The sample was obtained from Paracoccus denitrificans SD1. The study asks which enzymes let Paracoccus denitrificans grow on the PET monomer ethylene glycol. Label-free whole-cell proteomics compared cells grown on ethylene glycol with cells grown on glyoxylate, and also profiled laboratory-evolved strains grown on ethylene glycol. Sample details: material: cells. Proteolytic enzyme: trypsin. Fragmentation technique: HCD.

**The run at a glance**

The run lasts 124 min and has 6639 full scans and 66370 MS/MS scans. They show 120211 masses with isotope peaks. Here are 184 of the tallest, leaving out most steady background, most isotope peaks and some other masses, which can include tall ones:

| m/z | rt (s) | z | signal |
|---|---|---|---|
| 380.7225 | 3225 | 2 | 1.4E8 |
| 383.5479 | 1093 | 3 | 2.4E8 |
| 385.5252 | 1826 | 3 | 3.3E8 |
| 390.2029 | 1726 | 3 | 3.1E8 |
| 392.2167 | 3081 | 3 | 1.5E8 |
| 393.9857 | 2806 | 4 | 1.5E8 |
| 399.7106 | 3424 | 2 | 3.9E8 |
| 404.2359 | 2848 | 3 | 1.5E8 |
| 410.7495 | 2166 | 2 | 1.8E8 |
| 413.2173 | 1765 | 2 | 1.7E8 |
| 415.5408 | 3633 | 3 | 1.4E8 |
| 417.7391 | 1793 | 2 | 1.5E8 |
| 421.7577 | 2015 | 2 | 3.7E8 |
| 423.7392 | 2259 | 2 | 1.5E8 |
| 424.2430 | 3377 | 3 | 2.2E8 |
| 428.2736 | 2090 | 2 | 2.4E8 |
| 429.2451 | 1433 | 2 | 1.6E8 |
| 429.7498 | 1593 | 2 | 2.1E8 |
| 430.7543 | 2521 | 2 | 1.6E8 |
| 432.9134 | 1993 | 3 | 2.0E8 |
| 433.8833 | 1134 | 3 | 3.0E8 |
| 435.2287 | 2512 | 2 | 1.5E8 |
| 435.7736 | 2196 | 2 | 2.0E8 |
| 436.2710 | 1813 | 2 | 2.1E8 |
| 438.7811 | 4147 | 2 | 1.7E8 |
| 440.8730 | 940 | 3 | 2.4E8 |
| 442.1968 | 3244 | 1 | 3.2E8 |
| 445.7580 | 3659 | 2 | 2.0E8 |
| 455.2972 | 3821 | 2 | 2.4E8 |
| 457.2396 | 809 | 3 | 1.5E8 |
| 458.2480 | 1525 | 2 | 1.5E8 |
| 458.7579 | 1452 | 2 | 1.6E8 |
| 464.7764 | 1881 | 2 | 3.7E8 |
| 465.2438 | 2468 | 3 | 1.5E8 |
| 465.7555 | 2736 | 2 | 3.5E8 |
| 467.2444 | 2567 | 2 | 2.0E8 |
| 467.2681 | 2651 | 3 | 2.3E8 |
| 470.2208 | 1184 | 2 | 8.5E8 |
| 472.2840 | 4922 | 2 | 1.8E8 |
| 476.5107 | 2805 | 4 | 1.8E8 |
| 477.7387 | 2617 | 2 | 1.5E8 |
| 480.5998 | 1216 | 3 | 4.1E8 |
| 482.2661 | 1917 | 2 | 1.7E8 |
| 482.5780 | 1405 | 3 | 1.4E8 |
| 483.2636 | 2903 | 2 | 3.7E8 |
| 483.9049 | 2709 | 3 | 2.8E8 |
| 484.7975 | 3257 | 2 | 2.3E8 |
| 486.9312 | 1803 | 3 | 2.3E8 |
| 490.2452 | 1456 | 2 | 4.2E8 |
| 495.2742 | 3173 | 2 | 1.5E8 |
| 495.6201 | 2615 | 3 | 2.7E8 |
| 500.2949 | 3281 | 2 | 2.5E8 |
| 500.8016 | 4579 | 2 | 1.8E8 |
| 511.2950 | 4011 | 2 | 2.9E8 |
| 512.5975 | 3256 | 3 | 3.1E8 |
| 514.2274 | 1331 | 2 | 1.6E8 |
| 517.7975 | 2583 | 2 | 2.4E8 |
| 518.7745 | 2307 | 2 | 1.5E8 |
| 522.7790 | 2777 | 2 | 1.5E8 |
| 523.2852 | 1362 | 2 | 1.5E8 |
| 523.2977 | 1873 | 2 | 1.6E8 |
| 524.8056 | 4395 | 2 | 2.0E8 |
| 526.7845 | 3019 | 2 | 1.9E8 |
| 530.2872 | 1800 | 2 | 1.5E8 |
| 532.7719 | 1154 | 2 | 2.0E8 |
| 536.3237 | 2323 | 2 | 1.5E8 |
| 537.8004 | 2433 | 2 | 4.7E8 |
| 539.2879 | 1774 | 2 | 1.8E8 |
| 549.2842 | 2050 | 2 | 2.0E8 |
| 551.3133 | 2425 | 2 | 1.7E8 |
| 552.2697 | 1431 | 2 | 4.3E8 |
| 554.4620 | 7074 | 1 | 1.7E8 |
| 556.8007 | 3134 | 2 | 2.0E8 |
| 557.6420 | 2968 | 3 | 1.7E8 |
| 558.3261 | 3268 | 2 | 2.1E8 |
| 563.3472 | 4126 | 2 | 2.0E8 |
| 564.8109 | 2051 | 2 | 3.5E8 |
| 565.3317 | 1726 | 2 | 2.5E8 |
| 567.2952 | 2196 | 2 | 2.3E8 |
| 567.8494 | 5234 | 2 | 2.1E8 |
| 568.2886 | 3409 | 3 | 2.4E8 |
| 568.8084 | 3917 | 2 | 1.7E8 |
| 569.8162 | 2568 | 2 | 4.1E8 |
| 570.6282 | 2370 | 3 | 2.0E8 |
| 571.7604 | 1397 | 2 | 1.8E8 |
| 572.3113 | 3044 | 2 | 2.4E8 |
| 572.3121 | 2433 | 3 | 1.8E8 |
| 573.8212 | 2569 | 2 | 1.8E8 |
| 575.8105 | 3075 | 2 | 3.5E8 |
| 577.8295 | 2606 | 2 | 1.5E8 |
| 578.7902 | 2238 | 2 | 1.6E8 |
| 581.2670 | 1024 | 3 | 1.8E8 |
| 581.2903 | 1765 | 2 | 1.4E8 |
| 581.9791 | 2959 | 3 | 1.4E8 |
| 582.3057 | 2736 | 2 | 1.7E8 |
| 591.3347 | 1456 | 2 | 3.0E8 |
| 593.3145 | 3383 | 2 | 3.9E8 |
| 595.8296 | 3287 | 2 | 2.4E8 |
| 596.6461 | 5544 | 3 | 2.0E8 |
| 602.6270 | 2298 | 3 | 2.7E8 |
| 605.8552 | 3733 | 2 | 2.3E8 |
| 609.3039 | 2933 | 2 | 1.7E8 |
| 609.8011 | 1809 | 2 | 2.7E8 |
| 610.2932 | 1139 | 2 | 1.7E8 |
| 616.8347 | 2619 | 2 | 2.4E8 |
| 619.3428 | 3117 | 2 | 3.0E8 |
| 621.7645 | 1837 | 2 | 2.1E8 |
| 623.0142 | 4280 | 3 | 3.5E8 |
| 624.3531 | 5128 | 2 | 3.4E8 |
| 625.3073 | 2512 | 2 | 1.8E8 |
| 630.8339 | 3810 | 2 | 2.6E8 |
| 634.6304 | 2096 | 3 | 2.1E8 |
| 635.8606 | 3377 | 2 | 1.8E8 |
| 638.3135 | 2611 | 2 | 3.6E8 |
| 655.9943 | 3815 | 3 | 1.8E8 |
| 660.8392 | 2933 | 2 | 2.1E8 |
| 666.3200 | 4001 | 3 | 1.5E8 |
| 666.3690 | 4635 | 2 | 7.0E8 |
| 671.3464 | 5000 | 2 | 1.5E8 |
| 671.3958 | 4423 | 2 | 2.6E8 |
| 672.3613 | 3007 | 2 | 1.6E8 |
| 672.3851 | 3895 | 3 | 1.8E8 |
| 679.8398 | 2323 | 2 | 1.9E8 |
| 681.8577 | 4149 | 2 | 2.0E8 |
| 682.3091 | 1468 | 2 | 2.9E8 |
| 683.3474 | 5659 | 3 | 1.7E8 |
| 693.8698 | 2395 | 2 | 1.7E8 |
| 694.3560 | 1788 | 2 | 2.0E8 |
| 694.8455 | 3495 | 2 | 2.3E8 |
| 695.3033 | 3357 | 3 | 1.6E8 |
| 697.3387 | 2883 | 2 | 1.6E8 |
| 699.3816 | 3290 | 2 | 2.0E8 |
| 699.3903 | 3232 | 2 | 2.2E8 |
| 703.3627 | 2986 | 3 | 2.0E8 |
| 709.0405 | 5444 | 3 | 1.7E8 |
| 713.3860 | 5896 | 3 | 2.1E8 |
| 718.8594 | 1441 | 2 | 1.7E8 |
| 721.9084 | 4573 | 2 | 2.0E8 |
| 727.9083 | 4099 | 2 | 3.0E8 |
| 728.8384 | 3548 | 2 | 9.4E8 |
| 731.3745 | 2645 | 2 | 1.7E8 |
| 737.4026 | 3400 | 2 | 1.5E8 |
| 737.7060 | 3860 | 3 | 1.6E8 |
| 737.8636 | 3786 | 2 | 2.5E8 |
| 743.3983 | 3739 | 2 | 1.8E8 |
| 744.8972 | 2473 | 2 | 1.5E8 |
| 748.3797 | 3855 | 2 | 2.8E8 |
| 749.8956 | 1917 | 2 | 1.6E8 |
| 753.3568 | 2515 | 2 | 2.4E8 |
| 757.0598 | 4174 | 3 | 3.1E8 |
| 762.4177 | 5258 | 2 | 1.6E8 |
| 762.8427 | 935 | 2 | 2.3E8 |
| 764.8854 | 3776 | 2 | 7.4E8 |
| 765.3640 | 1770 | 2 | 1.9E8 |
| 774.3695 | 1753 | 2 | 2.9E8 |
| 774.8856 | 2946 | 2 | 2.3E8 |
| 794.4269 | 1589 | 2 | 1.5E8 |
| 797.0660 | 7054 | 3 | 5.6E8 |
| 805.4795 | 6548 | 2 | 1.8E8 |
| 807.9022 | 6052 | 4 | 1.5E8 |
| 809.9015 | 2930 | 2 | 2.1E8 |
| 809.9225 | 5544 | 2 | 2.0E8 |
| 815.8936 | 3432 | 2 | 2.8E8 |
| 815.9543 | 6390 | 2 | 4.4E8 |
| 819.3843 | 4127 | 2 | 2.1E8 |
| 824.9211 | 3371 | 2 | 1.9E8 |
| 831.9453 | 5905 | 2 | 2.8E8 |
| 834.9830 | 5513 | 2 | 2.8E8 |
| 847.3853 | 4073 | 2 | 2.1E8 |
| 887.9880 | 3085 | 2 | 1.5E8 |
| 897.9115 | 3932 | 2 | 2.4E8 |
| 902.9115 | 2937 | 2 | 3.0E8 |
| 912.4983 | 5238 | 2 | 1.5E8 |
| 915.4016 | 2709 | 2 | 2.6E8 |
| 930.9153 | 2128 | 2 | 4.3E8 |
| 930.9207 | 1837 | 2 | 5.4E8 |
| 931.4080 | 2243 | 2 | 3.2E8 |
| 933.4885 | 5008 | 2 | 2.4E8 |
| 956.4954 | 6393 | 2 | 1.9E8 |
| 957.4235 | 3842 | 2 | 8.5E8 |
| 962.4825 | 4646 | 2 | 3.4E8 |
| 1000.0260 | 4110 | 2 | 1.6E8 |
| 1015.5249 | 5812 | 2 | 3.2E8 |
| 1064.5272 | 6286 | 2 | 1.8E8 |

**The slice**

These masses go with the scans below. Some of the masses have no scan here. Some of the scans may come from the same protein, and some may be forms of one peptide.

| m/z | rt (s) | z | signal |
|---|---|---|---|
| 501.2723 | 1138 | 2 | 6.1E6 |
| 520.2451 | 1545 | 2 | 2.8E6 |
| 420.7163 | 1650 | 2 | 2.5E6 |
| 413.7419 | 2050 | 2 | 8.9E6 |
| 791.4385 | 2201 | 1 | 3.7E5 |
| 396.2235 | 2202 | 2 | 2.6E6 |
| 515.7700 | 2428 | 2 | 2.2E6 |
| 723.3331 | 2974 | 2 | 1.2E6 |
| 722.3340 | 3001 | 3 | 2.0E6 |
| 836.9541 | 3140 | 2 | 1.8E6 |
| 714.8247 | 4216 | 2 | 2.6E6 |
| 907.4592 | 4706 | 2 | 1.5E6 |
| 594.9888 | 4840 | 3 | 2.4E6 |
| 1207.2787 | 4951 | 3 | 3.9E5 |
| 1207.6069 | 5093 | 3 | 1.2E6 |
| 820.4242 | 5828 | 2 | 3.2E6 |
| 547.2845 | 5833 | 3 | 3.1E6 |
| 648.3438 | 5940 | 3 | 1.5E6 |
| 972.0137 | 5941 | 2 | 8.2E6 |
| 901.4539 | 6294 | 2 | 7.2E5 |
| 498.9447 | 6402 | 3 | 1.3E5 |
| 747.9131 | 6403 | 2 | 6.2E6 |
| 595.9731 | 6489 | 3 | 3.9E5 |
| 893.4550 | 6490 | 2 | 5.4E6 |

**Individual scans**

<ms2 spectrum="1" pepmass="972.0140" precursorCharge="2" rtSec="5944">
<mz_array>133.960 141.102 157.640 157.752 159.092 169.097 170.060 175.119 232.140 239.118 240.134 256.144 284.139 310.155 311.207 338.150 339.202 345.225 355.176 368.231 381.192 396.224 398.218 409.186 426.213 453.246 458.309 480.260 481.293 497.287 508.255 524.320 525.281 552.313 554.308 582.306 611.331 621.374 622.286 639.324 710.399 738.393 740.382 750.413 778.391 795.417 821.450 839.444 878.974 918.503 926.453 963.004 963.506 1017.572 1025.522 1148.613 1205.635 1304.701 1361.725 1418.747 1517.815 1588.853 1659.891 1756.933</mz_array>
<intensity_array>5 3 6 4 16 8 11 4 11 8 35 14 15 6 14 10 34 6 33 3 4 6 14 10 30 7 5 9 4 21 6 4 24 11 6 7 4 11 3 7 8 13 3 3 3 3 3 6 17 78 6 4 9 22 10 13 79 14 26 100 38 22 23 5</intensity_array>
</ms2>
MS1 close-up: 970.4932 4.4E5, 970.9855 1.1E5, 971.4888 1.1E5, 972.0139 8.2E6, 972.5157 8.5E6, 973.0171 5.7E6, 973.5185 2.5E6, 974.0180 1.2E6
Peak assignments: 175.12 is y1; 232.14 is y2; 345.23 is y3; 458.31 is y4; 621.37 is y5; 750.41 is y6; 821.45 is y7; 918.50 is y8; 1017.57 is y9; 1148.61 is y10; 1205.64 is y11; 1304.70 is y12; 1361.73 is y13; 1418.75 is y14; 1517.82 is y15; 1588.85 is y16; 1659.89 is y17; 1756.93 is y18; 878.97 is y18²⁺; 284.14 is b2; 355.18 is b3; 426.21 is b4; 525.28 is b5; 582.31 is b6; 639.32 is b7; 738.39 is b8; 795.42 is b9; 926.45 is b10; 1025.52 is b11; 256.14 is a2; 398.22 is a4; 497.29 is a5; 554.31 is a6; 611.33 is a7; 710.40 is a8; 963.00 is precursor-H2O²⁺; 963.51 is precursor-NH3²⁺; 141.10 is internal PA-CO; 169.10 is internal PA; 240.13 is internal PAA; 339.20 is internal PAAV; 396.22 is internal PAAVG; 453.25 is internal PAAVGG; 159.09 is immonium W
Call: WPAAVGGVGMVPAEYLIGR
Reliability: near certain
From: Signal peptidase I (Pden_0420, A1AZ40)

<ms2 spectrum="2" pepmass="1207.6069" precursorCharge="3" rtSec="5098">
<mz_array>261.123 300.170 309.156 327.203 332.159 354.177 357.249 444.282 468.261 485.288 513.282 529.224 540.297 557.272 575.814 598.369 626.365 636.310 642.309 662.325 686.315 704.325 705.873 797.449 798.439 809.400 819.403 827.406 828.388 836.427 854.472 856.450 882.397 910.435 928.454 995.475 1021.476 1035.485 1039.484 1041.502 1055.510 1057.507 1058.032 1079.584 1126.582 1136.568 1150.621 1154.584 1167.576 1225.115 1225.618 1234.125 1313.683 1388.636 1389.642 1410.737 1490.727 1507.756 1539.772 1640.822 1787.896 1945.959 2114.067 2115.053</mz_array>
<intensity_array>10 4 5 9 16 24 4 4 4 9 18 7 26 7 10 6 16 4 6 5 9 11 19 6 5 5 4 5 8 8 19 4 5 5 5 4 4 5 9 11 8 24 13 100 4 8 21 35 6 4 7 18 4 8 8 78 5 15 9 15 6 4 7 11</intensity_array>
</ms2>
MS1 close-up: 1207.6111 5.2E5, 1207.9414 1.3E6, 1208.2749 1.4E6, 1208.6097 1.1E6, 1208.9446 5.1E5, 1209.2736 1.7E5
Peak assignments: 357.25 is y3; 444.28 is y4; 797.45 is y7; 854.47 is y8; 1079.58 is y10; 540.30 is y10²⁺; 1150.62 is y11; 575.81 is y11²⁺; 1313.68 is y12; 1410.74 is y13; 705.87 is y13²⁺; 1539.77 is y14; 1640.82 is y15; 1787.90 is y16; 1945.96 is y18; 2114.07 is y20; 1234.13 is y23²⁺; 327.20 is b4; 513.28 is b5; 626.37 is b6; 1055.51 is b10; 1154.58 is b11; 1507.76 is b14; 1225.12 is y23-H2O²⁺; 1136.57 is b11-H2O; 1490.73 is b14-NH3; 485.29 is a5; 598.37 is a6; 1126.58 is a11; 261.12 is internal PY; 300.17 is internal LW; 332.16 is internal PYA; 354.18 is internal PQQ; 557.27 is internal PYAPQ; 636.31 is internal PQGPQQ; 1225.62 is y23-H2O²⁺ iso1; 2115.05 is y20 iso1
Call: GGVLWIN[Deamidated]GQEVPQQPAGTFTEPYAPQGPQQSLPK
Reliability: very likely
From: Signal peptidase I (Pden_0420, A1AZ40)

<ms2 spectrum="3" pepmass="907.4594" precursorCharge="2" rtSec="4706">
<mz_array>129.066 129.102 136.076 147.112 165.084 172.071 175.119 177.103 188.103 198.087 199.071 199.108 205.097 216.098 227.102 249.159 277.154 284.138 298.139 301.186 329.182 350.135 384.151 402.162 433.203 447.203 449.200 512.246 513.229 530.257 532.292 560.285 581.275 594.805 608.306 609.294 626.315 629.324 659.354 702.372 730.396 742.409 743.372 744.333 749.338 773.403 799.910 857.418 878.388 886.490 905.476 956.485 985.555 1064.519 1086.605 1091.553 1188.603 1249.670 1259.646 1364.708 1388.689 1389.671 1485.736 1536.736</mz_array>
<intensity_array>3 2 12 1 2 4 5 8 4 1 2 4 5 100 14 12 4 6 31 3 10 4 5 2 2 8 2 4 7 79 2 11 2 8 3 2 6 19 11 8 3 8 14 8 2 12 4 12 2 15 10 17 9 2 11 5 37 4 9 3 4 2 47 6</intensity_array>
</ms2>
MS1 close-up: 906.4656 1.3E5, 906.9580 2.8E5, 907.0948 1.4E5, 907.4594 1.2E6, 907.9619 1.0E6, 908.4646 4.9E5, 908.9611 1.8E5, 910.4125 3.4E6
Peak assignments: 147.11 is y1; 433.20 is y4; 530.26 is y5; 629.32 is y6; 742.41 is y7; 905.48 is y8; 1091.55 is y9; 1188.60 is y10; 594.81 is y10²⁺; 1259.65 is y11; 1388.69 is y12; 1485.74 is y13; 743.37 is y13²⁺; 799.91 is y14²⁺; 216.10 is b2; 329.18 is b3; 626.32 is b6; 129.10 is y1-H2O; 512.25 is y5-H2O; 513.23 is y5-NH3; 198.09 is b2-H2O; 199.07 is b2-NH3; 608.31 is b6-H2O; 188.10 is a2; 301.19 is a3; 172.07 is internal GN; 199.11 is internal PE-CO; 227.10 is internal PE; 249.16 is internal YI-CO; 277.15 is internal YI; 284.14 is internal PW; 298.14 is internal PEA; 384.15 is internal PGND; 447.20 is internal PWY; 560.29 is internal PWYI; 581.28 is internal PEAPW; 659.35 is internal PWYIV; 744.33 is internal PEAPWY; 136.08 is immonium Y
Call: TNIPEAPWYIVPGNDK
Reliability: near certain
From: ADP/GDP-polyphosphate phosphotransferase (Pden_3709, A1B8D2)

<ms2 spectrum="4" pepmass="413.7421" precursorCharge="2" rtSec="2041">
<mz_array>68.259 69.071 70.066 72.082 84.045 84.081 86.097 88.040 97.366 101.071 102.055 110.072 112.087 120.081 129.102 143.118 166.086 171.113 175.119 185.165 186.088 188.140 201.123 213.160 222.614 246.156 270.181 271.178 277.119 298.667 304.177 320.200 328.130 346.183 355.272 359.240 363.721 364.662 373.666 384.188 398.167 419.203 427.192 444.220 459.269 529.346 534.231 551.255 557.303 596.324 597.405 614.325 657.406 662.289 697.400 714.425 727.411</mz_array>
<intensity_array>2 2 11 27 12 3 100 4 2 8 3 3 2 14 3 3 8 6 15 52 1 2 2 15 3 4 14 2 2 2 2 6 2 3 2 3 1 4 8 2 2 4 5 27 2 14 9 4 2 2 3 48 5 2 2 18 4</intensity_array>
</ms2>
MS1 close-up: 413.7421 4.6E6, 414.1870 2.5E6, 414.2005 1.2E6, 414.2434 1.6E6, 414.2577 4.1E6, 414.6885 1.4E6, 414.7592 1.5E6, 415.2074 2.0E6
Peak assignments: 175.12 is y1; 444.22 is y4; 222.61 is y4²⁺; 557.30 is y5; 614.33 is y6; 727.41 is y7; 213.16 is b2; 270.18 is b3; 427.19 is y4-NH3; 185.17 is a2; 70.07 is immonium P; 72.08 is immonium V; 86.10 is immonium L/I; 88.04 is immonium D; 112.09 is immonium R-NH3
Call: VIGLPGDR
Reliability: near certain
From: Signal peptidase I (Pden_0420, A1AZ40)
Looks chimeric with: IGQGLLAR, charge 2, m/z 414.26; its peaks: 171.11 is b2; 246.16 is y2; 359.24 is y3; 529.35 is y5; 657.41 is y6; 714.43 is y7

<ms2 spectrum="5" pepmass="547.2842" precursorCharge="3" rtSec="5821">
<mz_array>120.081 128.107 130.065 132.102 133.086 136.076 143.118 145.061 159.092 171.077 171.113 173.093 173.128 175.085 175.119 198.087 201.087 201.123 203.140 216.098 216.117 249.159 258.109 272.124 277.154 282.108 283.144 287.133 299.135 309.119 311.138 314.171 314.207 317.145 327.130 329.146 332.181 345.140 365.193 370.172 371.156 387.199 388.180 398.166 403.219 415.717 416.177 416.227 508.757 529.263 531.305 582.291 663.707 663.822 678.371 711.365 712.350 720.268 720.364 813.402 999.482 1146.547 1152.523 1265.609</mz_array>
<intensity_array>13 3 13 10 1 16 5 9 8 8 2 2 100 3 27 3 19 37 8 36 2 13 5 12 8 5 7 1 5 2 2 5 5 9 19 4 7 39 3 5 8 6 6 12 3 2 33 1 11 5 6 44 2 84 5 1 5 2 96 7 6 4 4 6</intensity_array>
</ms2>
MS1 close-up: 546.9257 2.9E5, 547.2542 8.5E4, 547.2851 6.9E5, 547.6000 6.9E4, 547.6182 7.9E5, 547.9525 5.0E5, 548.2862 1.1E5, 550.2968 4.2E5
Peak assignments: 175.12 is y1; 387.20 is y3; 365.19 is y5²⁺; 415.72 is y6²⁺; 508.76 is y7²⁺; 582.29 is y8²⁺; 663.82 is y9²⁺; 720.36 is y10²⁺; 201.12 is b2; 314.21 is b3; 370.17 is y3-NH3; 711.37 is y5-H2O; 712.35 is y5-NH3; 813.40 is y6-NH3; 999.48 is y7-NH3; 1146.55 is y8-NH3; 173.13 is a2; 249.16 is internal LY-CO; 277.15 is internal LY; 283.14 is internal YF-CO; 311.14 is internal YF; 120.08 is immonium F; 136.08 is immonium Y; 159.09 is immonium W
Call: SLLYFWTWRPDR
Reliability: near certain
From: Signal peptidase I (Pden_0420, A1AZ40)

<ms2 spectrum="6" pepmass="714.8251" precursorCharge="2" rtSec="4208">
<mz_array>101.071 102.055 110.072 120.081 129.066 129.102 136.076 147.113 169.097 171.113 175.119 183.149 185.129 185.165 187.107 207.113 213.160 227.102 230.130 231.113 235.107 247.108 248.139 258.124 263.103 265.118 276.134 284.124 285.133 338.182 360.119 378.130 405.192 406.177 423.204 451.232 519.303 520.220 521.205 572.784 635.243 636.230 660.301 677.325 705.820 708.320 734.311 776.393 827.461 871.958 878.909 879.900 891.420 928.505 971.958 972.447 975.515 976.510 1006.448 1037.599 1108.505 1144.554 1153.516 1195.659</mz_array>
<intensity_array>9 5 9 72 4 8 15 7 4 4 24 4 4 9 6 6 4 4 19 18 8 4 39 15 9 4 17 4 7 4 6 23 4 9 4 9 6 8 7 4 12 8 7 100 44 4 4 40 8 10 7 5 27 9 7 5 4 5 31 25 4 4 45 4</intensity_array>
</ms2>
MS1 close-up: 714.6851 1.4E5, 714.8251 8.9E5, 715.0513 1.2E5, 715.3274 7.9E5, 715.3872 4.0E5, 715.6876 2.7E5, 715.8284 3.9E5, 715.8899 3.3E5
Peak assignments: 175.12 is y1; 451.23 is y3; 677.33 is y5; 776.39 is y6; 891.42 is y7; 1006.45 is y8; 1153.52 is y9; 276.13 is b2; 423.20 is b3; 660.30 is y5-NH3; 258.12 is b2-H2O; 405.19 is b3-H2O; 406.18 is b3-NH3; 520.22 is b4-H2O; 521.21 is b4-NH3; 635.24 is b5-H2O; 636.23 is b5-NH3; 734.31 is b6-H2O; 101.07 is a1; 248.14 is a2; 705.82 is precursor-H2O²⁺; 227.10 is internal PE; 235.11 is internal FD-CO; 263.10 is internal FD; 378.13 is internal FDD; 102.06 is immonium E; 120.08 is immonium F
Call: QFFDDVPEFER
Reliability: near certain
From: ADP/GDP-polyphosphate phosphotransferase (Pden_3709, A1B8D2)

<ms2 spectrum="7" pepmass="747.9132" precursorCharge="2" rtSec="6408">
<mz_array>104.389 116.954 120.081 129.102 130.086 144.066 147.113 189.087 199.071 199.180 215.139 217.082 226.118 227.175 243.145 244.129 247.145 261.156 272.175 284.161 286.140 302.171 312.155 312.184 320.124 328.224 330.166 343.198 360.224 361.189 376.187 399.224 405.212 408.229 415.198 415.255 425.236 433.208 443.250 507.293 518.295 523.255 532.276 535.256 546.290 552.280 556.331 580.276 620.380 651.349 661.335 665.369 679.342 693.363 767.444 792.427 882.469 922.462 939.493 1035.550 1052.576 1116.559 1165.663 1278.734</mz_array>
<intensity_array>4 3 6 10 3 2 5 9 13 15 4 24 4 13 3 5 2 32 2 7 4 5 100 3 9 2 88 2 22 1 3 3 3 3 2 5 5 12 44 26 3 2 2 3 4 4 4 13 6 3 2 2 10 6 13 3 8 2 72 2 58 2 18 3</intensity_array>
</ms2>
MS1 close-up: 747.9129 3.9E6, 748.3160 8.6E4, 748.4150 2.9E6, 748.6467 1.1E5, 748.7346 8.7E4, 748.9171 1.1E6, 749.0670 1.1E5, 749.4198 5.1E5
Peak assignments: 147.11 is y1; 261.16 is y2; 360.22 is y3; 507.29 is y4; 620.38 is y5; 767.44 is y6; 882.47 is y7; 939.49 is y8; 1052.58 is y9; 1165.66 is y10; 1278.73 is y11; 217.08 is b2; 330.17 is b3; 443.25 is b4; 556.33 is b5; 129.10 is y1-H2O; 130.09 is y1-NH3; 243.15 is y2-H2O; 244.13 is y2-NH3; 343.20 is y3-NH3; 922.46 is y8-NH3; 1035.55 is y9-NH3; 199.07 is b2-H2O; 312.16 is b3-H2O; 425.24 is b4-H2O; 189.09 is a2; 302.17 is a3; 415.26 is a4; 199.18 is internal LL-CO; 215.14 is internal TL; 227.18 is internal LL; 247.15 is internal FV; 286.14 is internal IGD; 320.12 is internal GDF; 328.22 is internal TLL; 361.19 is internal FVN; 376.19 is internal DFL; 399.22 is internal LIGD; 408.23 is internal FLF; 433.21 is internal IGDF; 523.26 is internal DFLF; 120.08 is immonium F
Call: DTLLIGDFLFVNK
Reliability: near certain
From: Signal peptidase I (Pden_0420, A1AZ40)

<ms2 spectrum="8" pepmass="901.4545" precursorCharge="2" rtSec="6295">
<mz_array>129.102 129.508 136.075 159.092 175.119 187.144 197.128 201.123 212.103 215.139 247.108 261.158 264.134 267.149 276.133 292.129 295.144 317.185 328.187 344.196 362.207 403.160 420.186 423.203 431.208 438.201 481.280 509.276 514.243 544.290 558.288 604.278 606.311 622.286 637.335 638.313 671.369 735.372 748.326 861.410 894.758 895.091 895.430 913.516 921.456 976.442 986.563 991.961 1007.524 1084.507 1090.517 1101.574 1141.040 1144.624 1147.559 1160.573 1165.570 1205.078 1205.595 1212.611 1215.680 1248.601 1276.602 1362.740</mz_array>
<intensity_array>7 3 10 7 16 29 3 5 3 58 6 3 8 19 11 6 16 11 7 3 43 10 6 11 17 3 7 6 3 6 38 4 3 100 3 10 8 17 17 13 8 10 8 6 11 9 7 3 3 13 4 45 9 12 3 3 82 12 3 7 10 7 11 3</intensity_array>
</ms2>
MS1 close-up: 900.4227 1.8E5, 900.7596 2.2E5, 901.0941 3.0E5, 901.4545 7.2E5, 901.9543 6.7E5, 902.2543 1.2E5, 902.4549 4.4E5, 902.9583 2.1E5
Peak assignments: 438.20 is y4; 622.29 is y6; 735.37 is y7; 921.46 is y8; 1165.57 is y10; 215.14 is b2; 362.21 is b3; 509.28 is b4; 637.34 is b5; 129.10 is y1-H2O; 558.29 is y6-CH4SO; 604.28 is y6-H2O; 671.37 is y7-CH4SO; 1101.57 is y10-CH4SO; 1147.56 is y10-H2O; 1276.60 is y11-NH3; 638.31 is y11-H2O²⁺; 197.13 is b2-H2O; 344.20 is b3-H2O; 187.14 is a2; 481.28 is a4; 261.16 is internal LF; 267.15 is internal FF-CO; 276.13 is internal FQ; 295.14 is internal FF; 423.20 is internal FFQ; 431.21 is internal PFW; 544.29 is internal PFWI; 159.09 is immonium W
Call: TLFFQPFWIPSGSM[Oxidation]K
Reliability: near certain
From: Signal peptidase I (Pden_0420, A1AZ40)

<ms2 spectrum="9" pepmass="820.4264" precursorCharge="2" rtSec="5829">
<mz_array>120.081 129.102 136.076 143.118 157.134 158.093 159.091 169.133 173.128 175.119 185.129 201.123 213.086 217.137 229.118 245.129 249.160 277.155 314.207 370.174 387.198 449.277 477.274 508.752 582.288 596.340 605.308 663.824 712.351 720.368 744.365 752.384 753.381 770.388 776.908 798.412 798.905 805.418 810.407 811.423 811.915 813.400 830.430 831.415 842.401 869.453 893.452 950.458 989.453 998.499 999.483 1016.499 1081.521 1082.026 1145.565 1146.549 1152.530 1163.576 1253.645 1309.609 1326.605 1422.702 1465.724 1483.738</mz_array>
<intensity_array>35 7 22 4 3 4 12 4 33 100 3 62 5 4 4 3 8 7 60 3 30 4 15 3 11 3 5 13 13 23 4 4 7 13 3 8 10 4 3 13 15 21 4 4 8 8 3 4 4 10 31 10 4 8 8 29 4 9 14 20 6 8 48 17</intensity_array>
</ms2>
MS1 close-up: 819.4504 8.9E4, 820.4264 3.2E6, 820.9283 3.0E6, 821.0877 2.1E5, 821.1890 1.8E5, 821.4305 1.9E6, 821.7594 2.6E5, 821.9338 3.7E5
Same neutral mass as scan 5, in a different charge state and at about the same time. Recurring here: that scan's b2, b3, y1, y3, y7²⁺, y8²⁺, y9²⁺ and y10²⁺.
Peak assignments: 175.12 is y1; 387.20 is y3; 830.43 is y6; 1016.50 is y7; 508.75 is y7²⁺; 1163.58 is y8; 582.29 is y8²⁺; 663.82 is y9²⁺; 720.37 is y10²⁺; 776.91 is y11²⁺; 201.12 is b2; 314.21 is b3; 477.27 is b4; 810.41 is b6; 1253.65 is b9; 1465.72 is b11; 158.09 is y1-NH3; 370.17 is y3-NH3; 712.35 is y5-NH3; 813.40 is y6-NH3; 998.50 is y7-H2O; 999.48 is y7-NH3; 1145.57 is y8-H2O; 1146.55 is y8-NH3; 1309.61 is y9-NH3; 1422.70 is y10-NH3; 893.45 is b7-H2O; 173.13 is a2; 449.28 is a4; 811.42 is precursor-H2O²⁺; 811.92 is precursor-NH3²⁺; 213.09 is internal PD; 249.16 is internal LY-CO; 277.16 is internal LY; 120.08 is immonium F; 136.08 is immonium Y; 159.09 is immonium W
Call: SLLYFWTWRPDR
Reliability: very likely
From: Signal peptidase I (Pden_0420, A1AZ40)

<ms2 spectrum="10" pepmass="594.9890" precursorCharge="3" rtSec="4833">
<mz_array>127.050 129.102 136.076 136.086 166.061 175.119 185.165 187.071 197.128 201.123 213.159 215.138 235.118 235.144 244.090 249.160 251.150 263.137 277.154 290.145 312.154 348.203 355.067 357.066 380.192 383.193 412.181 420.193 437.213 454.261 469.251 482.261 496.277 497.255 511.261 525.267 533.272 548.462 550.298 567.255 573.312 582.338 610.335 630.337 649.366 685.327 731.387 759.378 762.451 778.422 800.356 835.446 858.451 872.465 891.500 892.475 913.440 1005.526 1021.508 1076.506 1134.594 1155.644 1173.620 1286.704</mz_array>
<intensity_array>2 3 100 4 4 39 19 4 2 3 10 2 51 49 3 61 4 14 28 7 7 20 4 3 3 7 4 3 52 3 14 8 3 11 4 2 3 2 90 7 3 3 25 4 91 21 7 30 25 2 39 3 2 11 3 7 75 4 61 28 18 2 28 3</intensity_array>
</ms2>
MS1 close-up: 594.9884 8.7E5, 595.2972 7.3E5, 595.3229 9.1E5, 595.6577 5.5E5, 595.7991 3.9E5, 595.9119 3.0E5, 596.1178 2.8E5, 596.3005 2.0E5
Peak assignments: 175.12 is y1; 290.15 is y2; 437.21 is y3; 550.30 is y4; 649.37 is y5; 762.45 is y6; 891.50 is y7; 1005.53 is y9; 1173.62 is y11; 1286.70 is y12; 263.14 is b2; 497.26 is b4; 610.34 is b5; 778.42 is b7; 835.45 is b8; 892.48 is b9; 1021.51 is b10; 511.26 is b10²⁺; 1134.59 is b11; 420.19 is y3-NH3; 533.27 is y4-NH3; 235.14 is a2; 582.34 is a5; 185.17 is internal IV-CO; 187.07 is internal GE; 197.13 is internal VP; 213.16 is internal IV; 235.12 is internal PH; 251.15 is internal HL; 348.20 is internal PHL; 412.18 is internal PAGGE; 525.27 is internal PAGGEI; 573.31 is internal PHLPAG; 136.08 is immonium Y
Call: YVPHLPAGGEIVLFDR
Reliability: near certain
From: ADP/GDP-polyphosphate phosphotransferase (Pden_3709, A1B8D2)
Looks chimeric with: IYLDTDFFR, charge 2, m/z 595.30; its peaks: 277.15 is b2; 685.33 is y5; 800.36 is y6; 913.44 is y7; 1076.51 is y8

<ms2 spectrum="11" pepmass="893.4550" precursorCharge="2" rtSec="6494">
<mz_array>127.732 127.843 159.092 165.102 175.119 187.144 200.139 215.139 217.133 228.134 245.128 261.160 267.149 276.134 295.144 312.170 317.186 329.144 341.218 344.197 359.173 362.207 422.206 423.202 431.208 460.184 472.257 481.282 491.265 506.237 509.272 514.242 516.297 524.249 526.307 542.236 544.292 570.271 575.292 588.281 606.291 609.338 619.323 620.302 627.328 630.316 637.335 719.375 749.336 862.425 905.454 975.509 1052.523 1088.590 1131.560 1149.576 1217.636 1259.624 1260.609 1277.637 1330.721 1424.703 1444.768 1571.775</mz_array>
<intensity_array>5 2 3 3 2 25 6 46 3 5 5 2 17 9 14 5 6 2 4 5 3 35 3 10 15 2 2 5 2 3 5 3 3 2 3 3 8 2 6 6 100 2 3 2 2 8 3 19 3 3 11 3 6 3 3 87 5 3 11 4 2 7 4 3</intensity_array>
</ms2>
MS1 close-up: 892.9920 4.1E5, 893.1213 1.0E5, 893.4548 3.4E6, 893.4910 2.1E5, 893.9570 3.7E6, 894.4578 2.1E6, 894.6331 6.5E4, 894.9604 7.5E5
Relative to scan 8, this peptide measures about 16.00 Da lighter. The peaks in common include scan 8's b2, b3, b4 and b5. Moved by the same mass: scan 8's y4 to 422.21, y6 to 606.29, y7 to 719.38, y8 to 905.45, y10 to 1149.58.
Peak assignments: 422.21 is y4; 606.29 is y6; 719.38 is y7; 905.45 is y8; 1052.52 is y9; 1149.58 is y10; 575.29 is y10²⁺; 1277.64 is y11; 1424.70 is y12; 1571.78 is y13; 215.14 is b2; 362.21 is b3; 509.27 is b4; 637.34 is b5; 588.28 is y6-H2O; 1131.56 is y10-H2O; 1259.62 is y11-H2O; 1260.61 is y11-NH3; 630.32 is y11-H2O²⁺; 344.20 is b3-H2O; 491.27 is b4-H2O; 619.32 is b5-H2O; 620.30 is b5-NH3; 187.14 is a2; 481.28 is a4; 609.34 is a5; 217.13 is internal PF-CO; 245.13 is internal PF; 261.16 is internal LF; 267.15 is internal FF-CO; 276.13 is internal FQ; 295.14 is internal FF; 329.14 is internal PSGS; 423.20 is internal FFQ; 431.21 is internal PFW; 460.18 is internal PSGSM; 544.29 is internal PFWI; 159.09 is immonium W
Call: TLFFQPFWIPSGSMK
Reliability: near certain
From: Signal peptidase I (Pden_0420, A1AZ40)

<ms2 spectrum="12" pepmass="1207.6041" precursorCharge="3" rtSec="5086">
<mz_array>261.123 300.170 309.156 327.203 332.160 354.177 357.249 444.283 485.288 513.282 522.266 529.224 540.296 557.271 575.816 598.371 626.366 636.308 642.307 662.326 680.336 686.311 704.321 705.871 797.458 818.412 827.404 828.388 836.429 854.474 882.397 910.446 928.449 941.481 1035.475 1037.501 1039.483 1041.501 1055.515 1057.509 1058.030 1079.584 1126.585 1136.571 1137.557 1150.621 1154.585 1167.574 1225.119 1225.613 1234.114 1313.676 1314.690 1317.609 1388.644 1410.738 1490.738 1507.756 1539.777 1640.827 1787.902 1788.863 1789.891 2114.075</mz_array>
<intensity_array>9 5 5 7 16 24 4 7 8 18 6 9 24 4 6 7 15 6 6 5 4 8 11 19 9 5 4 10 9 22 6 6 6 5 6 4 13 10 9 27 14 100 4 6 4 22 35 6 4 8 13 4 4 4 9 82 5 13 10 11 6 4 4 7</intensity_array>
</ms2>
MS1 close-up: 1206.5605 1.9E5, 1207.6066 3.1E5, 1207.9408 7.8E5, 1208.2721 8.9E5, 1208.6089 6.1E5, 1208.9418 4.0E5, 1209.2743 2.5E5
Same precursor as scan 2 and at about the same time. Recurring here: scan 2's y11²⁺, y12, y13, y13²⁺, y14, y15, y16 and y23²⁺.
Peak assignments: 357.25 is y3; 444.28 is y4; 797.46 is y7; 854.47 is y8; 1079.58 is y10; 540.30 is y10²⁺; 1150.62 is y11; 575.82 is y11²⁺; 1313.68 is y12; 1410.74 is y13; 705.87 is y13²⁺; 1539.78 is y14; 1640.83 is y15; 1787.90 is y16; 1234.11 is y23²⁺; 327.20 is b4; 513.28 is b5; 626.37 is b6; 1055.52 is b10; 1154.59 is b11; 1507.76 is b14; 1225.12 is y23-H2O²⁺; 1225.61 is y23-NH3²⁺; 1037.50 is b10-H2O; 1136.57 is b11-H2O; 1137.56 is b11-NH3; 1490.74 is b14-NH3; 485.29 is a5; 598.37 is a6; 1126.59 is a11; 261.12 is internal PY; 300.17 is internal LW; 332.16 is internal PYA; 354.18 is internal PQQ; 522.27 is internal PQQPA; 557.27 is internal PYAPQ; 636.31 is internal PQGPQQ; 1314.69 is y12 iso1
Call: GGVLWIN[Deamidated]GQEVPQQPAGTFTEPYAPQGPQQSLPK
Reliability: very likely
From: Signal peptidase I (Pden_0420, A1AZ40)

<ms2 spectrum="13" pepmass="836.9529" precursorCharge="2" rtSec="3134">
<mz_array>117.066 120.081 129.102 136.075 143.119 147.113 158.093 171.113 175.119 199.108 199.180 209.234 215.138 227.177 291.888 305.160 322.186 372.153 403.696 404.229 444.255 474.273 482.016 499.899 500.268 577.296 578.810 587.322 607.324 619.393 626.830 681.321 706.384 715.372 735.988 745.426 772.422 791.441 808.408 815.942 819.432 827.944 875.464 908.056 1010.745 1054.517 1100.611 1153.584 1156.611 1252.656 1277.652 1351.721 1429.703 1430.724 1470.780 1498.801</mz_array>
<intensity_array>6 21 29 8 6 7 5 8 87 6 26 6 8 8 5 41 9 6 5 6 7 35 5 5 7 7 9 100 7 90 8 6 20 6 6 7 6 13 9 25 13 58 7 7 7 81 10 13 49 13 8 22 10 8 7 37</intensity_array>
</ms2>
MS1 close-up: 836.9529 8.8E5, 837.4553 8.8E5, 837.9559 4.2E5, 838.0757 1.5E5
Peak assignments: 175.12 is y1; 322.19 is y2; 619.39 is y5; 791.44 is y7; 474.27 is y8²⁺; 587.32 is y10²⁺; 227.18 is b2; 500.27 is b5; 1054.52 is b10; 1153.58 is b11; 577.30 is b11²⁺; 1252.66 is b12; 626.83 is b12²⁺; 1351.72 is b13; 1498.80 is b14; 158.09 is y1-NH3; 305.16 is y2-NH3; 404.23 is y3-NH3; 1156.61 is y10-NH3; 578.81 is y10-NH3²⁺; 1429.70 is y13-NH3; 199.18 is a2; 827.94 is precursor-H2O²⁺; 143.12 is internal LG-CO; 171.11 is internal LG; 120.08 is immonium F
Call: ILGSEPERGDVVVFR
Reliability: near certain
From: Signal peptidase I (Pden_0420, A1AZ40)

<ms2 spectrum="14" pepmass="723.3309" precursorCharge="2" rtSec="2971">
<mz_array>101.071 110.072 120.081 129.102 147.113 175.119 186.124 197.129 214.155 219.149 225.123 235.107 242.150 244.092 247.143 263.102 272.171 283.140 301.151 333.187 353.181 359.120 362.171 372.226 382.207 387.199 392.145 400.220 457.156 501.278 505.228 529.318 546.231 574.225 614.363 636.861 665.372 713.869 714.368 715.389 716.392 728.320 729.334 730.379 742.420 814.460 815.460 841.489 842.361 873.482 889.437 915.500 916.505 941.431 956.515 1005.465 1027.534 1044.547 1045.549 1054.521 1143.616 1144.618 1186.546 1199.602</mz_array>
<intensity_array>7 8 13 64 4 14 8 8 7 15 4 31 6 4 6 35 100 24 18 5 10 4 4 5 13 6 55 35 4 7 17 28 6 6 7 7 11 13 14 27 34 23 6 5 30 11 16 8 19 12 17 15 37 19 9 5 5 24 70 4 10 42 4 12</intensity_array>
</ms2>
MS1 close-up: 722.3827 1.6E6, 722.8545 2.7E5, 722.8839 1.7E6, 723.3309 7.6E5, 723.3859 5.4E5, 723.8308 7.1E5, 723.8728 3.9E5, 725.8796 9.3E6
Peak assignments: no ion series assigned
Call: unidentified
Some peaks fit a peptide that may have been co-isolated: VFDQDVGALTGPAR, charge 2, m/z 723.37; its peaks: 175.12 is y1; 247.14 is b2; 362.17 is b3; 501.28 is y5; 614.36 is y6; 742.42 is y8; 841.49 is y9; 956.52 is y10; 1199.60 is y12

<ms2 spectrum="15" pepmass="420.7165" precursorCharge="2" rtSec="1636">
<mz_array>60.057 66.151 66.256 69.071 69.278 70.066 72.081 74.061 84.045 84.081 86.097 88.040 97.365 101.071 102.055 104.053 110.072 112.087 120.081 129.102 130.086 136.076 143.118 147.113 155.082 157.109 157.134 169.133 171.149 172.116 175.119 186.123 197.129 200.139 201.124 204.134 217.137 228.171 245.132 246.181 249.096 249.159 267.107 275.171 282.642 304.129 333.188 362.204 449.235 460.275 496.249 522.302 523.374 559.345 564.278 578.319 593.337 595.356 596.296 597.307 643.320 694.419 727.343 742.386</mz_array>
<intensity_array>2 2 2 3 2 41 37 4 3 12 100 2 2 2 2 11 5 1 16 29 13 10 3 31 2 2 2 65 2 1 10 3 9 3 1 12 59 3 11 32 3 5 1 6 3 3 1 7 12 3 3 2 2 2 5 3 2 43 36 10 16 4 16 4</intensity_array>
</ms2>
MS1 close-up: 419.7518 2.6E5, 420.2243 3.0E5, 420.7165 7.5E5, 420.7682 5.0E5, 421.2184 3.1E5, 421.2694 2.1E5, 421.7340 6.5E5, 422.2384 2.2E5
Peak assignments: 147.11 is y1; 204.13 is y2; 275.17 is y3; 362.20 is y4; 449.24 is y5; 727.34 is y7; 245.13 is b2; 129.10 is y1-H2O; 130.09 is y1-NH3; 186.12 is y2-H2O; 217.14 is a2; 84.08 is immonium K-NH3; 86.10 is immonium L/I; 104.05 is immonium M; 120.08 is immonium F
Call: IMFSSAGK
Reliability: near certain
From: Signal peptidase I (Pden_0420, A1AZ40)

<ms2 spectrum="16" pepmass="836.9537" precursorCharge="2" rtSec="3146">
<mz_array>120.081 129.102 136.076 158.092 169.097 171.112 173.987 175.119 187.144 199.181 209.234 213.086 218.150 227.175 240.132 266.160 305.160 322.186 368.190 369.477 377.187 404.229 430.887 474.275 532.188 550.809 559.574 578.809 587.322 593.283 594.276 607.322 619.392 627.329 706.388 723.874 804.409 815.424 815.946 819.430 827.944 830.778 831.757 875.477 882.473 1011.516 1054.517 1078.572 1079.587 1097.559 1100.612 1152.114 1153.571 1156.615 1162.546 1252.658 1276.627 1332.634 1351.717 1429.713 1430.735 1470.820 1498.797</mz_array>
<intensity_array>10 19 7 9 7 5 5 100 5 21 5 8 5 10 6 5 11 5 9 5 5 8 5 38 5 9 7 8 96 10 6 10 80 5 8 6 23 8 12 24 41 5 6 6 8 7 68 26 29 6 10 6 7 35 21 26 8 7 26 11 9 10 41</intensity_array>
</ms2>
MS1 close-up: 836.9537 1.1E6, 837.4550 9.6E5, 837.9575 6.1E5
The same precursor as scan 13 and at about the same time. The peaks in common include that scan's b12, b13, b14, y1, y2, y5, y8²⁺ and y10²⁺.
Peak assignments: 175.12 is y1; 322.19 is y2; 619.39 is y5; 474.28 is y8²⁺; 587.32 is y10²⁺; 723.87 is y13²⁺; 227.18 is b2; 882.47 is b8; 1054.52 is b10; 1153.57 is b11; 1252.66 is b12; 1351.72 is b13; 1498.80 is b14; 158.09 is y1-NH3; 305.16 is y2-NH3; 404.23 is y3-NH3; 1156.62 is y10-NH3; 578.81 is y10-NH3²⁺; 1429.71 is y13-NH3; 199.18 is a2; 827.94 is precursor-H2O²⁺; 171.11 is internal LG; 120.08 is immonium F
Call: ILGSEPERGDVVVFR
Reliability: near certain
From: Signal peptidase I (Pden_0420, A1AZ40)

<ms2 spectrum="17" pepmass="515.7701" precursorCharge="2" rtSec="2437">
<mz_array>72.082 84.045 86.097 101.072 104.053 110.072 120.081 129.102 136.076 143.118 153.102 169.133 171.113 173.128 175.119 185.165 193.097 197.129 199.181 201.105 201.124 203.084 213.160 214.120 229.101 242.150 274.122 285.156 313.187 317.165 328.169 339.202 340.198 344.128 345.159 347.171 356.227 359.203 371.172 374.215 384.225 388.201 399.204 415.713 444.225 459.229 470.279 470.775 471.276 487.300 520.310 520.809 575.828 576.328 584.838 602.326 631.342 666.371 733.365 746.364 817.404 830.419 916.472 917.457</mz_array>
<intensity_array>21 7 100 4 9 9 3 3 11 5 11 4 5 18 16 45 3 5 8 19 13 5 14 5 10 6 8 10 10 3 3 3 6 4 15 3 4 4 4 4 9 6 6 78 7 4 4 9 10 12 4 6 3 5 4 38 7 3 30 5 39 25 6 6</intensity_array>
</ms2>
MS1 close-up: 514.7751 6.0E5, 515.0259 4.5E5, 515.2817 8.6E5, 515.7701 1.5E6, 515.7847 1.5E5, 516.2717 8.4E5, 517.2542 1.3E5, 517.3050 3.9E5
Peak assignments: 175.12 is y1; 374.22 is y3; 487.30 is y4; 602.33 is y5; 733.37 is y6; 830.42 is y7; 415.71 is y7²⁺; 917.46 is y8; 459.23 is y8²⁺; 201.12 is b2; 173.13 is a2; 201.11 is internal PM-CO; 229.10 is internal PM; 242.15 is internal LQ; 313.19 is internal LQA; 344.13 is internal PMD; 84.05 is immonium Q-NH3; 86.10 is immonium L/I; 101.07 is immonium Q; 104.05 is immonium M
Call: LSPMDLQAR
Reliability: near certain
From: ADP/GDP-polyphosphate phosphotransferase (Pden_3709, A1B8D2)

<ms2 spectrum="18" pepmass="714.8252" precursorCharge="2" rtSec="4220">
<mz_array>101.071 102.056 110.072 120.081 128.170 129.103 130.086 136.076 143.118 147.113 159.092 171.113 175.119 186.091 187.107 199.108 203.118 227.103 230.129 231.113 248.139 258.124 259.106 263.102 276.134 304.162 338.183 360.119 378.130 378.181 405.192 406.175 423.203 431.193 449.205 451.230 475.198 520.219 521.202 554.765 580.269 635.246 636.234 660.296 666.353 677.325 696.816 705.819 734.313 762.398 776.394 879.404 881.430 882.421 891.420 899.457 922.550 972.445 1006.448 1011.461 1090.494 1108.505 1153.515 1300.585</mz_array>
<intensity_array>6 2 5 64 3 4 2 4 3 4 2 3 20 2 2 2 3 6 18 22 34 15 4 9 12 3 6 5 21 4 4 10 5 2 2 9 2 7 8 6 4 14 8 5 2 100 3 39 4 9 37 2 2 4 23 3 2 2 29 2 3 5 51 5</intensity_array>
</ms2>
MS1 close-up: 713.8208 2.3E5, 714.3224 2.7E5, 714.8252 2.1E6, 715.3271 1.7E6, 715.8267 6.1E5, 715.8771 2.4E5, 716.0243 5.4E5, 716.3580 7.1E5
The same precursor as scan 6 and at about the same time. Recurring here: that scan's b3, y1, y3, y5, y6, y7, y8 and y9.
Peak assignments: 175.12 is y1; 304.16 is y2; 451.23 is y3; 580.27 is y4; 677.33 is y5; 776.39 is y6; 891.42 is y7; 1006.45 is y8; 1153.52 is y9; 1300.59 is y10; 276.13 is b2; 423.20 is b3; 660.30 is y5-NH3; 258.12 is b2-H2O; 259.11 is b2-NH3; 405.19 is b3-H2O; 406.18 is b3-NH3; 520.22 is b4-H2O; 521.20 is b4-NH3; 635.25 is b5-H2O; 636.23 is b5-NH3; 734.31 is b6-H2O; 101.07 is a1; 248.14 is a2; 705.82 is precursor-H2O²⁺; 199.11 is internal PE-CO; 227.10 is internal PE; 263.10 is internal FD; 378.13 is internal FDD; 102.06 is immonium E; 120.08 is immonium F
Call: QFFDDVPEFER
Reliability: near certain
From: ADP/GDP-polyphosphate phosphotransferase (Pden_3709, A1B8D2)

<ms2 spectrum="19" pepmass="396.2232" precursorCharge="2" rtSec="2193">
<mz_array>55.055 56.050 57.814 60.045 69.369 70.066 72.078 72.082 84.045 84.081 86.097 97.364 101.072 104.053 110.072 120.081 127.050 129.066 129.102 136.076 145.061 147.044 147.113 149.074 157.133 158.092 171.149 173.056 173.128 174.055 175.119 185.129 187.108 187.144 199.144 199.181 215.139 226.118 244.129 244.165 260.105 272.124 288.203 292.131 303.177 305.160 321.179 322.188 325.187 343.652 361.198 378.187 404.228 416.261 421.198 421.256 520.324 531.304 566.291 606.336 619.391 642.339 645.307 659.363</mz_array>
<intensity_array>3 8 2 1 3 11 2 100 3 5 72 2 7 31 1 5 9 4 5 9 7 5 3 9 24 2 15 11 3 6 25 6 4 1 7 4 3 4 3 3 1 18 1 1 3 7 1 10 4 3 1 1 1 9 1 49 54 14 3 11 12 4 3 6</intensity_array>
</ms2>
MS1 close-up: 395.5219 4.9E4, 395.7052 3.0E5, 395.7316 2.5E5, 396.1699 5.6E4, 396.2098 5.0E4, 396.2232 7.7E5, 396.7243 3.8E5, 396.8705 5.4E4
Against scan 13, this peptide measures about 881.46 Da lighter. Recurring here: that scan's y1, y2 and y5. Shifted by that mass: scan 13's b10 to 173.06 (b2 here), b11 to 272.12 (b3 here).
Peak assignments: 175.12 is y1; 322.19 is y2; 421.26 is y3; 520.32 is y4; 619.39 is y5; 173.06 is b2; 272.12 is b3; 158.09 is y1-NH3; 305.16 is y2-NH3; 404.23 is y3-NH3; 145.06 is a2; 244.13 is a3; 171.15 is internal VV-CO; 199.14 is internal VV; 72.08 is immonium V; 120.08 is immonium F
Call: GDVVVFR
Reliability: near certain
From: Signal peptidase I (Pden_0420, A1AZ40)

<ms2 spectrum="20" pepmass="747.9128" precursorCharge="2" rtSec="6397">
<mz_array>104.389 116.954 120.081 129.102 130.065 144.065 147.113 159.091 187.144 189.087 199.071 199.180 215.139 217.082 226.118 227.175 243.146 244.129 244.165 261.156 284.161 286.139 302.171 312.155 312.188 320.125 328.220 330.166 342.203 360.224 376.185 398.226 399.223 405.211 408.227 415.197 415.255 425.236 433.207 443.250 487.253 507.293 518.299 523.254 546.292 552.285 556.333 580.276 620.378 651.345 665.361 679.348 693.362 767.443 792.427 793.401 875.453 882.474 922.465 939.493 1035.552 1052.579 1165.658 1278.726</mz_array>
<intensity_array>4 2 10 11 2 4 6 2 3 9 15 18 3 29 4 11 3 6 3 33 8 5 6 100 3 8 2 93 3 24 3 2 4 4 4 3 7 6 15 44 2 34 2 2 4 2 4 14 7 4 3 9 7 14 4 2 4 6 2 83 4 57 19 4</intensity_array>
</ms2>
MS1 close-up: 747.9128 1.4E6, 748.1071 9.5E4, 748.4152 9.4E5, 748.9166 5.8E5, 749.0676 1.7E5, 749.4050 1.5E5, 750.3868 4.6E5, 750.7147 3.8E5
The same precursor as scan 7 and at about the same time. Recurring here: that scan's y3, y4, y5, y6, y7, y8, y9 and y10.
Peak assignments: 147.11 is y1; 261.16 is y2; 360.22 is y3; 507.29 is y4; 620.38 is y5; 767.44 is y6; 882.47 is y7; 939.49 is y8; 1052.58 is y9; 1165.66 is y10; 217.08 is b2; 330.17 is b3; 443.25 is b4; 556.33 is b5; 875.45 is b8; 129.10 is y1-H2O; 243.15 is y2-H2O; 244.13 is y2-NH3; 922.47 is y8-NH3; 1035.55 is y9-NH3; 199.07 is b2-H2O; 312.16 is b3-H2O; 425.24 is b4-H2O; 189.09 is a2; 302.17 is a3; 415.26 is a4; 187.14 is internal TL-CO; 199.18 is internal LL-CO; 215.14 is internal TL; 227.18 is internal LL; 286.14 is internal IGD; 320.13 is internal GDF; 376.19 is internal DFL; 399.22 is internal LIGD; 408.23 is internal FLF; 433.21 is internal IGDF; 523.25 is internal DFLF; 120.08 is immonium F
Call: DTLLIGDFLFVNK
Reliability: near certain
From: Signal peptidase I (Pden_0420, A1AZ40)

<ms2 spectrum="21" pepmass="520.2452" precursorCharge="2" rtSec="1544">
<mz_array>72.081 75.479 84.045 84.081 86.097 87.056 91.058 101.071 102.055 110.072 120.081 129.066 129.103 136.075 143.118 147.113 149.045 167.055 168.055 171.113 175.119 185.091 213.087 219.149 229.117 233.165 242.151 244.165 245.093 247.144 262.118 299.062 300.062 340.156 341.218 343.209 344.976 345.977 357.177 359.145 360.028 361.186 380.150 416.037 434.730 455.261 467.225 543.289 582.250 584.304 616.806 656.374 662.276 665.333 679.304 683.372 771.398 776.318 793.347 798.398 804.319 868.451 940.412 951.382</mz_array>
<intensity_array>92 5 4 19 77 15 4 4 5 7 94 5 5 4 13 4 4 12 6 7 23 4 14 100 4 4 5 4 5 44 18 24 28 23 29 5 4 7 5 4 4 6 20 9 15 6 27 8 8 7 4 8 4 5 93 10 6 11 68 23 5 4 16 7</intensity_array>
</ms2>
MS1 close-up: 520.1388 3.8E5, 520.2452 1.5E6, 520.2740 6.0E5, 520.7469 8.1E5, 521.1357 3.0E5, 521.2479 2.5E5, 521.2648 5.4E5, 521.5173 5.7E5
Peak assignments: 175.12 is y1; 467.23 is y3; 582.25 is y4; 679.30 is y5; 340.16 is y5²⁺; 793.35 is y6; 940.41 is y7; 247.14 is b2; 361.19 is b3; 662.28 is y5-NH3; 776.32 is y6-NH3; 219.15 is a2; 185.09 is internal PD-CO; 213.09 is internal PD; 262.12 is internal FN; 72.08 is immonium V; 84.05 is immonium E-H2O; 87.06 is immonium N; 102.06 is immonium E; 120.08 is immonium F; 136.08 is immonium Y
Call: VFNPDYER
Reliability: near certain
From: ADP/GDP-polyphosphate phosphotransferase (Pden_3709, A1B8D2)
Looks chimeric with: AGLDVENPPK, charge 2, m/z 520.27; its peaks: 129.07 is b2; 147.11 is y1; 242.15 is b3; 244.17 is y2; 341.22 is y3; 357.18 is b4; 455.26 is y4; 584.30 is y5; 683.37 is y6; 798.40 is y7

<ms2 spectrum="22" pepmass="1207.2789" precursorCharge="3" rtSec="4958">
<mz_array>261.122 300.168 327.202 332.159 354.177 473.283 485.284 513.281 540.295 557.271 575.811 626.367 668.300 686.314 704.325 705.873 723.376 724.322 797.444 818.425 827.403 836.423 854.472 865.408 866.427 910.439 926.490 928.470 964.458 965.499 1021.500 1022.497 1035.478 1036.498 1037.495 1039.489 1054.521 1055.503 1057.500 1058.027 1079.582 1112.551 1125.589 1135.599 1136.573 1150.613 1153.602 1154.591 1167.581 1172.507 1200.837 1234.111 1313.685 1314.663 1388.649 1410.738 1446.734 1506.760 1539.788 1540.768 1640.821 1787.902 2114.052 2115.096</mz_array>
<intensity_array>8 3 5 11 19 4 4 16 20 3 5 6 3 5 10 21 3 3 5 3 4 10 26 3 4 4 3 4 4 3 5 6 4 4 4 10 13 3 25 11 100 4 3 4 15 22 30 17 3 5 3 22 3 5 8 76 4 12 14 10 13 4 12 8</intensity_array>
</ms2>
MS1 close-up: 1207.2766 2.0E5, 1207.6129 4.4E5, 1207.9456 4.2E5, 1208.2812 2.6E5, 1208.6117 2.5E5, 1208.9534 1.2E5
Against scan 12, this peptide measures about 0.98 Da lighter. Recurring here: scan 12's y11²⁺, y12, y13, y13²⁺, y14, y15, y16 and y23²⁺. Shifted by that mass: scan 12's b10 to 1054.52, b11 to 1153.60, b14 to 1506.76.
Peak assignments: 854.47 is y8; 1079.58 is y10; 540.30 is y10²⁺; 1150.61 is y11; 575.81 is y11²⁺; 1313.69 is y12; 1410.74 is y13; 705.87 is y13²⁺; 1539.79 is y14; 1640.82 is y15; 1787.90 is y16; 2114.05 is y20; 1234.11 is y23²⁺; 327.20 is b4; 513.28 is b5; 626.37 is b6; 797.44 is b8; 1054.52 is b10; 1153.60 is b11; 1506.76 is b14; 965.50 is y9-NH3; 1112.55 is y21-H2O²⁺; 723.38 is b7-NH3; 1037.50 is b10-NH3; 1135.60 is b11-H2O; 1136.57 is b11-NH3; 485.28 is a5; 261.12 is internal PY; 300.17 is internal LW; 332.16 is internal PYA; 354.18 is internal PQQ; 557.27 is internal PYAPQ
Call: GGVLWINGQEVPQQPAGTFTEPYAPQGPQQSLPK
Reliability: very likely
From: Signal peptidase I (Pden_0420, A1AZ40)

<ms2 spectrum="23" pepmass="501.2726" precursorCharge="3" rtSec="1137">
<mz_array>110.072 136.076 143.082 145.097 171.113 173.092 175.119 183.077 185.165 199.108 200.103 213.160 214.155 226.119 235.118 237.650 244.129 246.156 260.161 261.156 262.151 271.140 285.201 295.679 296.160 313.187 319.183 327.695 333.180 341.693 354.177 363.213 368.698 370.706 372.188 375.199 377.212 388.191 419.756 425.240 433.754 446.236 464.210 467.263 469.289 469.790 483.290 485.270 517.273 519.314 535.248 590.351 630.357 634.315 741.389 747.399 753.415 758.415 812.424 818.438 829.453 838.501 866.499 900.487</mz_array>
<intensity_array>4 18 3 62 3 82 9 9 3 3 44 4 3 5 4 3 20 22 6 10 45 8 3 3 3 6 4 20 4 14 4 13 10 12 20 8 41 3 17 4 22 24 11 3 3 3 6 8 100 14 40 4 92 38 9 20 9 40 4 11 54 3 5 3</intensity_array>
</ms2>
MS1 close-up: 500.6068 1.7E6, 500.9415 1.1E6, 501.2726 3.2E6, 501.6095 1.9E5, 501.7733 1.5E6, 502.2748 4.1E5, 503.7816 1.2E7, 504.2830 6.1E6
Peak assignments: no ion series assigned
Call: unknown
Some peaks fit a peptide that may have been co-isolated: KRPHYAIVASDSR, charge 3, m/z 500.61; its peaks: 175.12 is y1; 262.15 is y2; 285.20 is b2; 464.21 is y4; 519.31 is b4; 535.25 is y5; 634.32 is y6; 747.40 is y7; 753.42 is b6; 818.44 is y8; 866.50 is b7

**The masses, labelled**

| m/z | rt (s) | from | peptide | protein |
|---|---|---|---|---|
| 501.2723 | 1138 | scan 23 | no label | - |
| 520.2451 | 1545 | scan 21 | VFNPDYER | ADP/GDP-polyphosphate phosphotransferase (A1B8D2) |
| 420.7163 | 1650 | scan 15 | IMFSSAGK | Signal peptidase I (A1AZ40) |
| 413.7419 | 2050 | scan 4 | VIGLPGDR | Signal peptidase I (A1AZ40) |
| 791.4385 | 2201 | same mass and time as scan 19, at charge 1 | GDVVVFR | Signal peptidase I (A1AZ40) |
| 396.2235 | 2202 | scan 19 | GDVVVFR | Signal peptidase I (A1AZ40) |
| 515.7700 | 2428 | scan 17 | LSPMDLQAR | ADP/GDP-polyphosphate phosphotransferase (A1B8D2) |
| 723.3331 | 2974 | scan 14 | no label | - |
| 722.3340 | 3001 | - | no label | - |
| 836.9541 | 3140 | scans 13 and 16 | ILGSEPERGDVVVFR | Signal peptidase I (A1AZ40) |
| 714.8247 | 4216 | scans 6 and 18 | QFFDDVPEFER | ADP/GDP-polyphosphate phosphotransferase (A1B8D2) |
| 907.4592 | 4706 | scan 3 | TNIPEAPWYIVPGNDK | ADP/GDP-polyphosphate phosphotransferase (A1B8D2) |
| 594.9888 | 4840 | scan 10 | YVPHLPAGGEIVLFDR | ADP/GDP-polyphosphate phosphotransferase (A1B8D2) |
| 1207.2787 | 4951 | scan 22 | GGVLWINGQEVPQQPAGTFTEPYAPQGPQQSLPK | Signal peptidase I (A1AZ40) |
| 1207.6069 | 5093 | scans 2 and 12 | GGVLWIN[Deamidated]GQEVPQQPAGTFTEPYAPQGPQQSLPK | Signal peptidase I (A1AZ40) |
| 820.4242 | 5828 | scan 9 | SLLYFWTWRPDR | Signal peptidase I (A1AZ40) |
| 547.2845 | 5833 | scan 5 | SLLYFWTWRPDR | Signal peptidase I (A1AZ40) |
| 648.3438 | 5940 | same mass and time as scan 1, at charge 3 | WPAAVGGVGMVPAEYLIGR | Signal peptidase I (A1AZ40) |
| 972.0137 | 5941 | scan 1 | WPAAVGGVGMVPAEYLIGR | Signal peptidase I (A1AZ40) |
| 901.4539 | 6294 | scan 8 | TLFFQPFWIPSGSM[Oxidation]K | Signal peptidase I (A1AZ40) |
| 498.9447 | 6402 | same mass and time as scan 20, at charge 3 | DTLLIGDFLFVNK | Signal peptidase I (A1AZ40) |
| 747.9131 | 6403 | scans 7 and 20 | DTLLIGDFLFVNK | Signal peptidase I (A1AZ40) |
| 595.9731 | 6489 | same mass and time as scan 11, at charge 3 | TLFFQPFWIPSGSMK | Signal peptidase I (A1AZ40) |
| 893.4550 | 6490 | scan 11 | TLFFQPFWIPSGSMK | Signal peptidase I (A1AZ40) |

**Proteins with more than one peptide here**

- Scans 1, 2, 4, 5, 7, 8, 9, 11, 12, 13, 15, 16, 19, 20 and 22: 9 peptides of Signal peptidase I (Pden_0420, A1AZ40). These scans cover residues 31-58, 79-93, 105-112, 117-150, 216-234 and 238-257 of its 263 residues.
- Scans 3, 6, 10, 17, 18 and 21: 5 peptides of ADP/GDP-polyphosphate phosphotransferase (Pden_3709, A1B8D2). These scans cover residues 126-141, 163-173, 211-219, 236-251 and 282-289 of its 302 residues.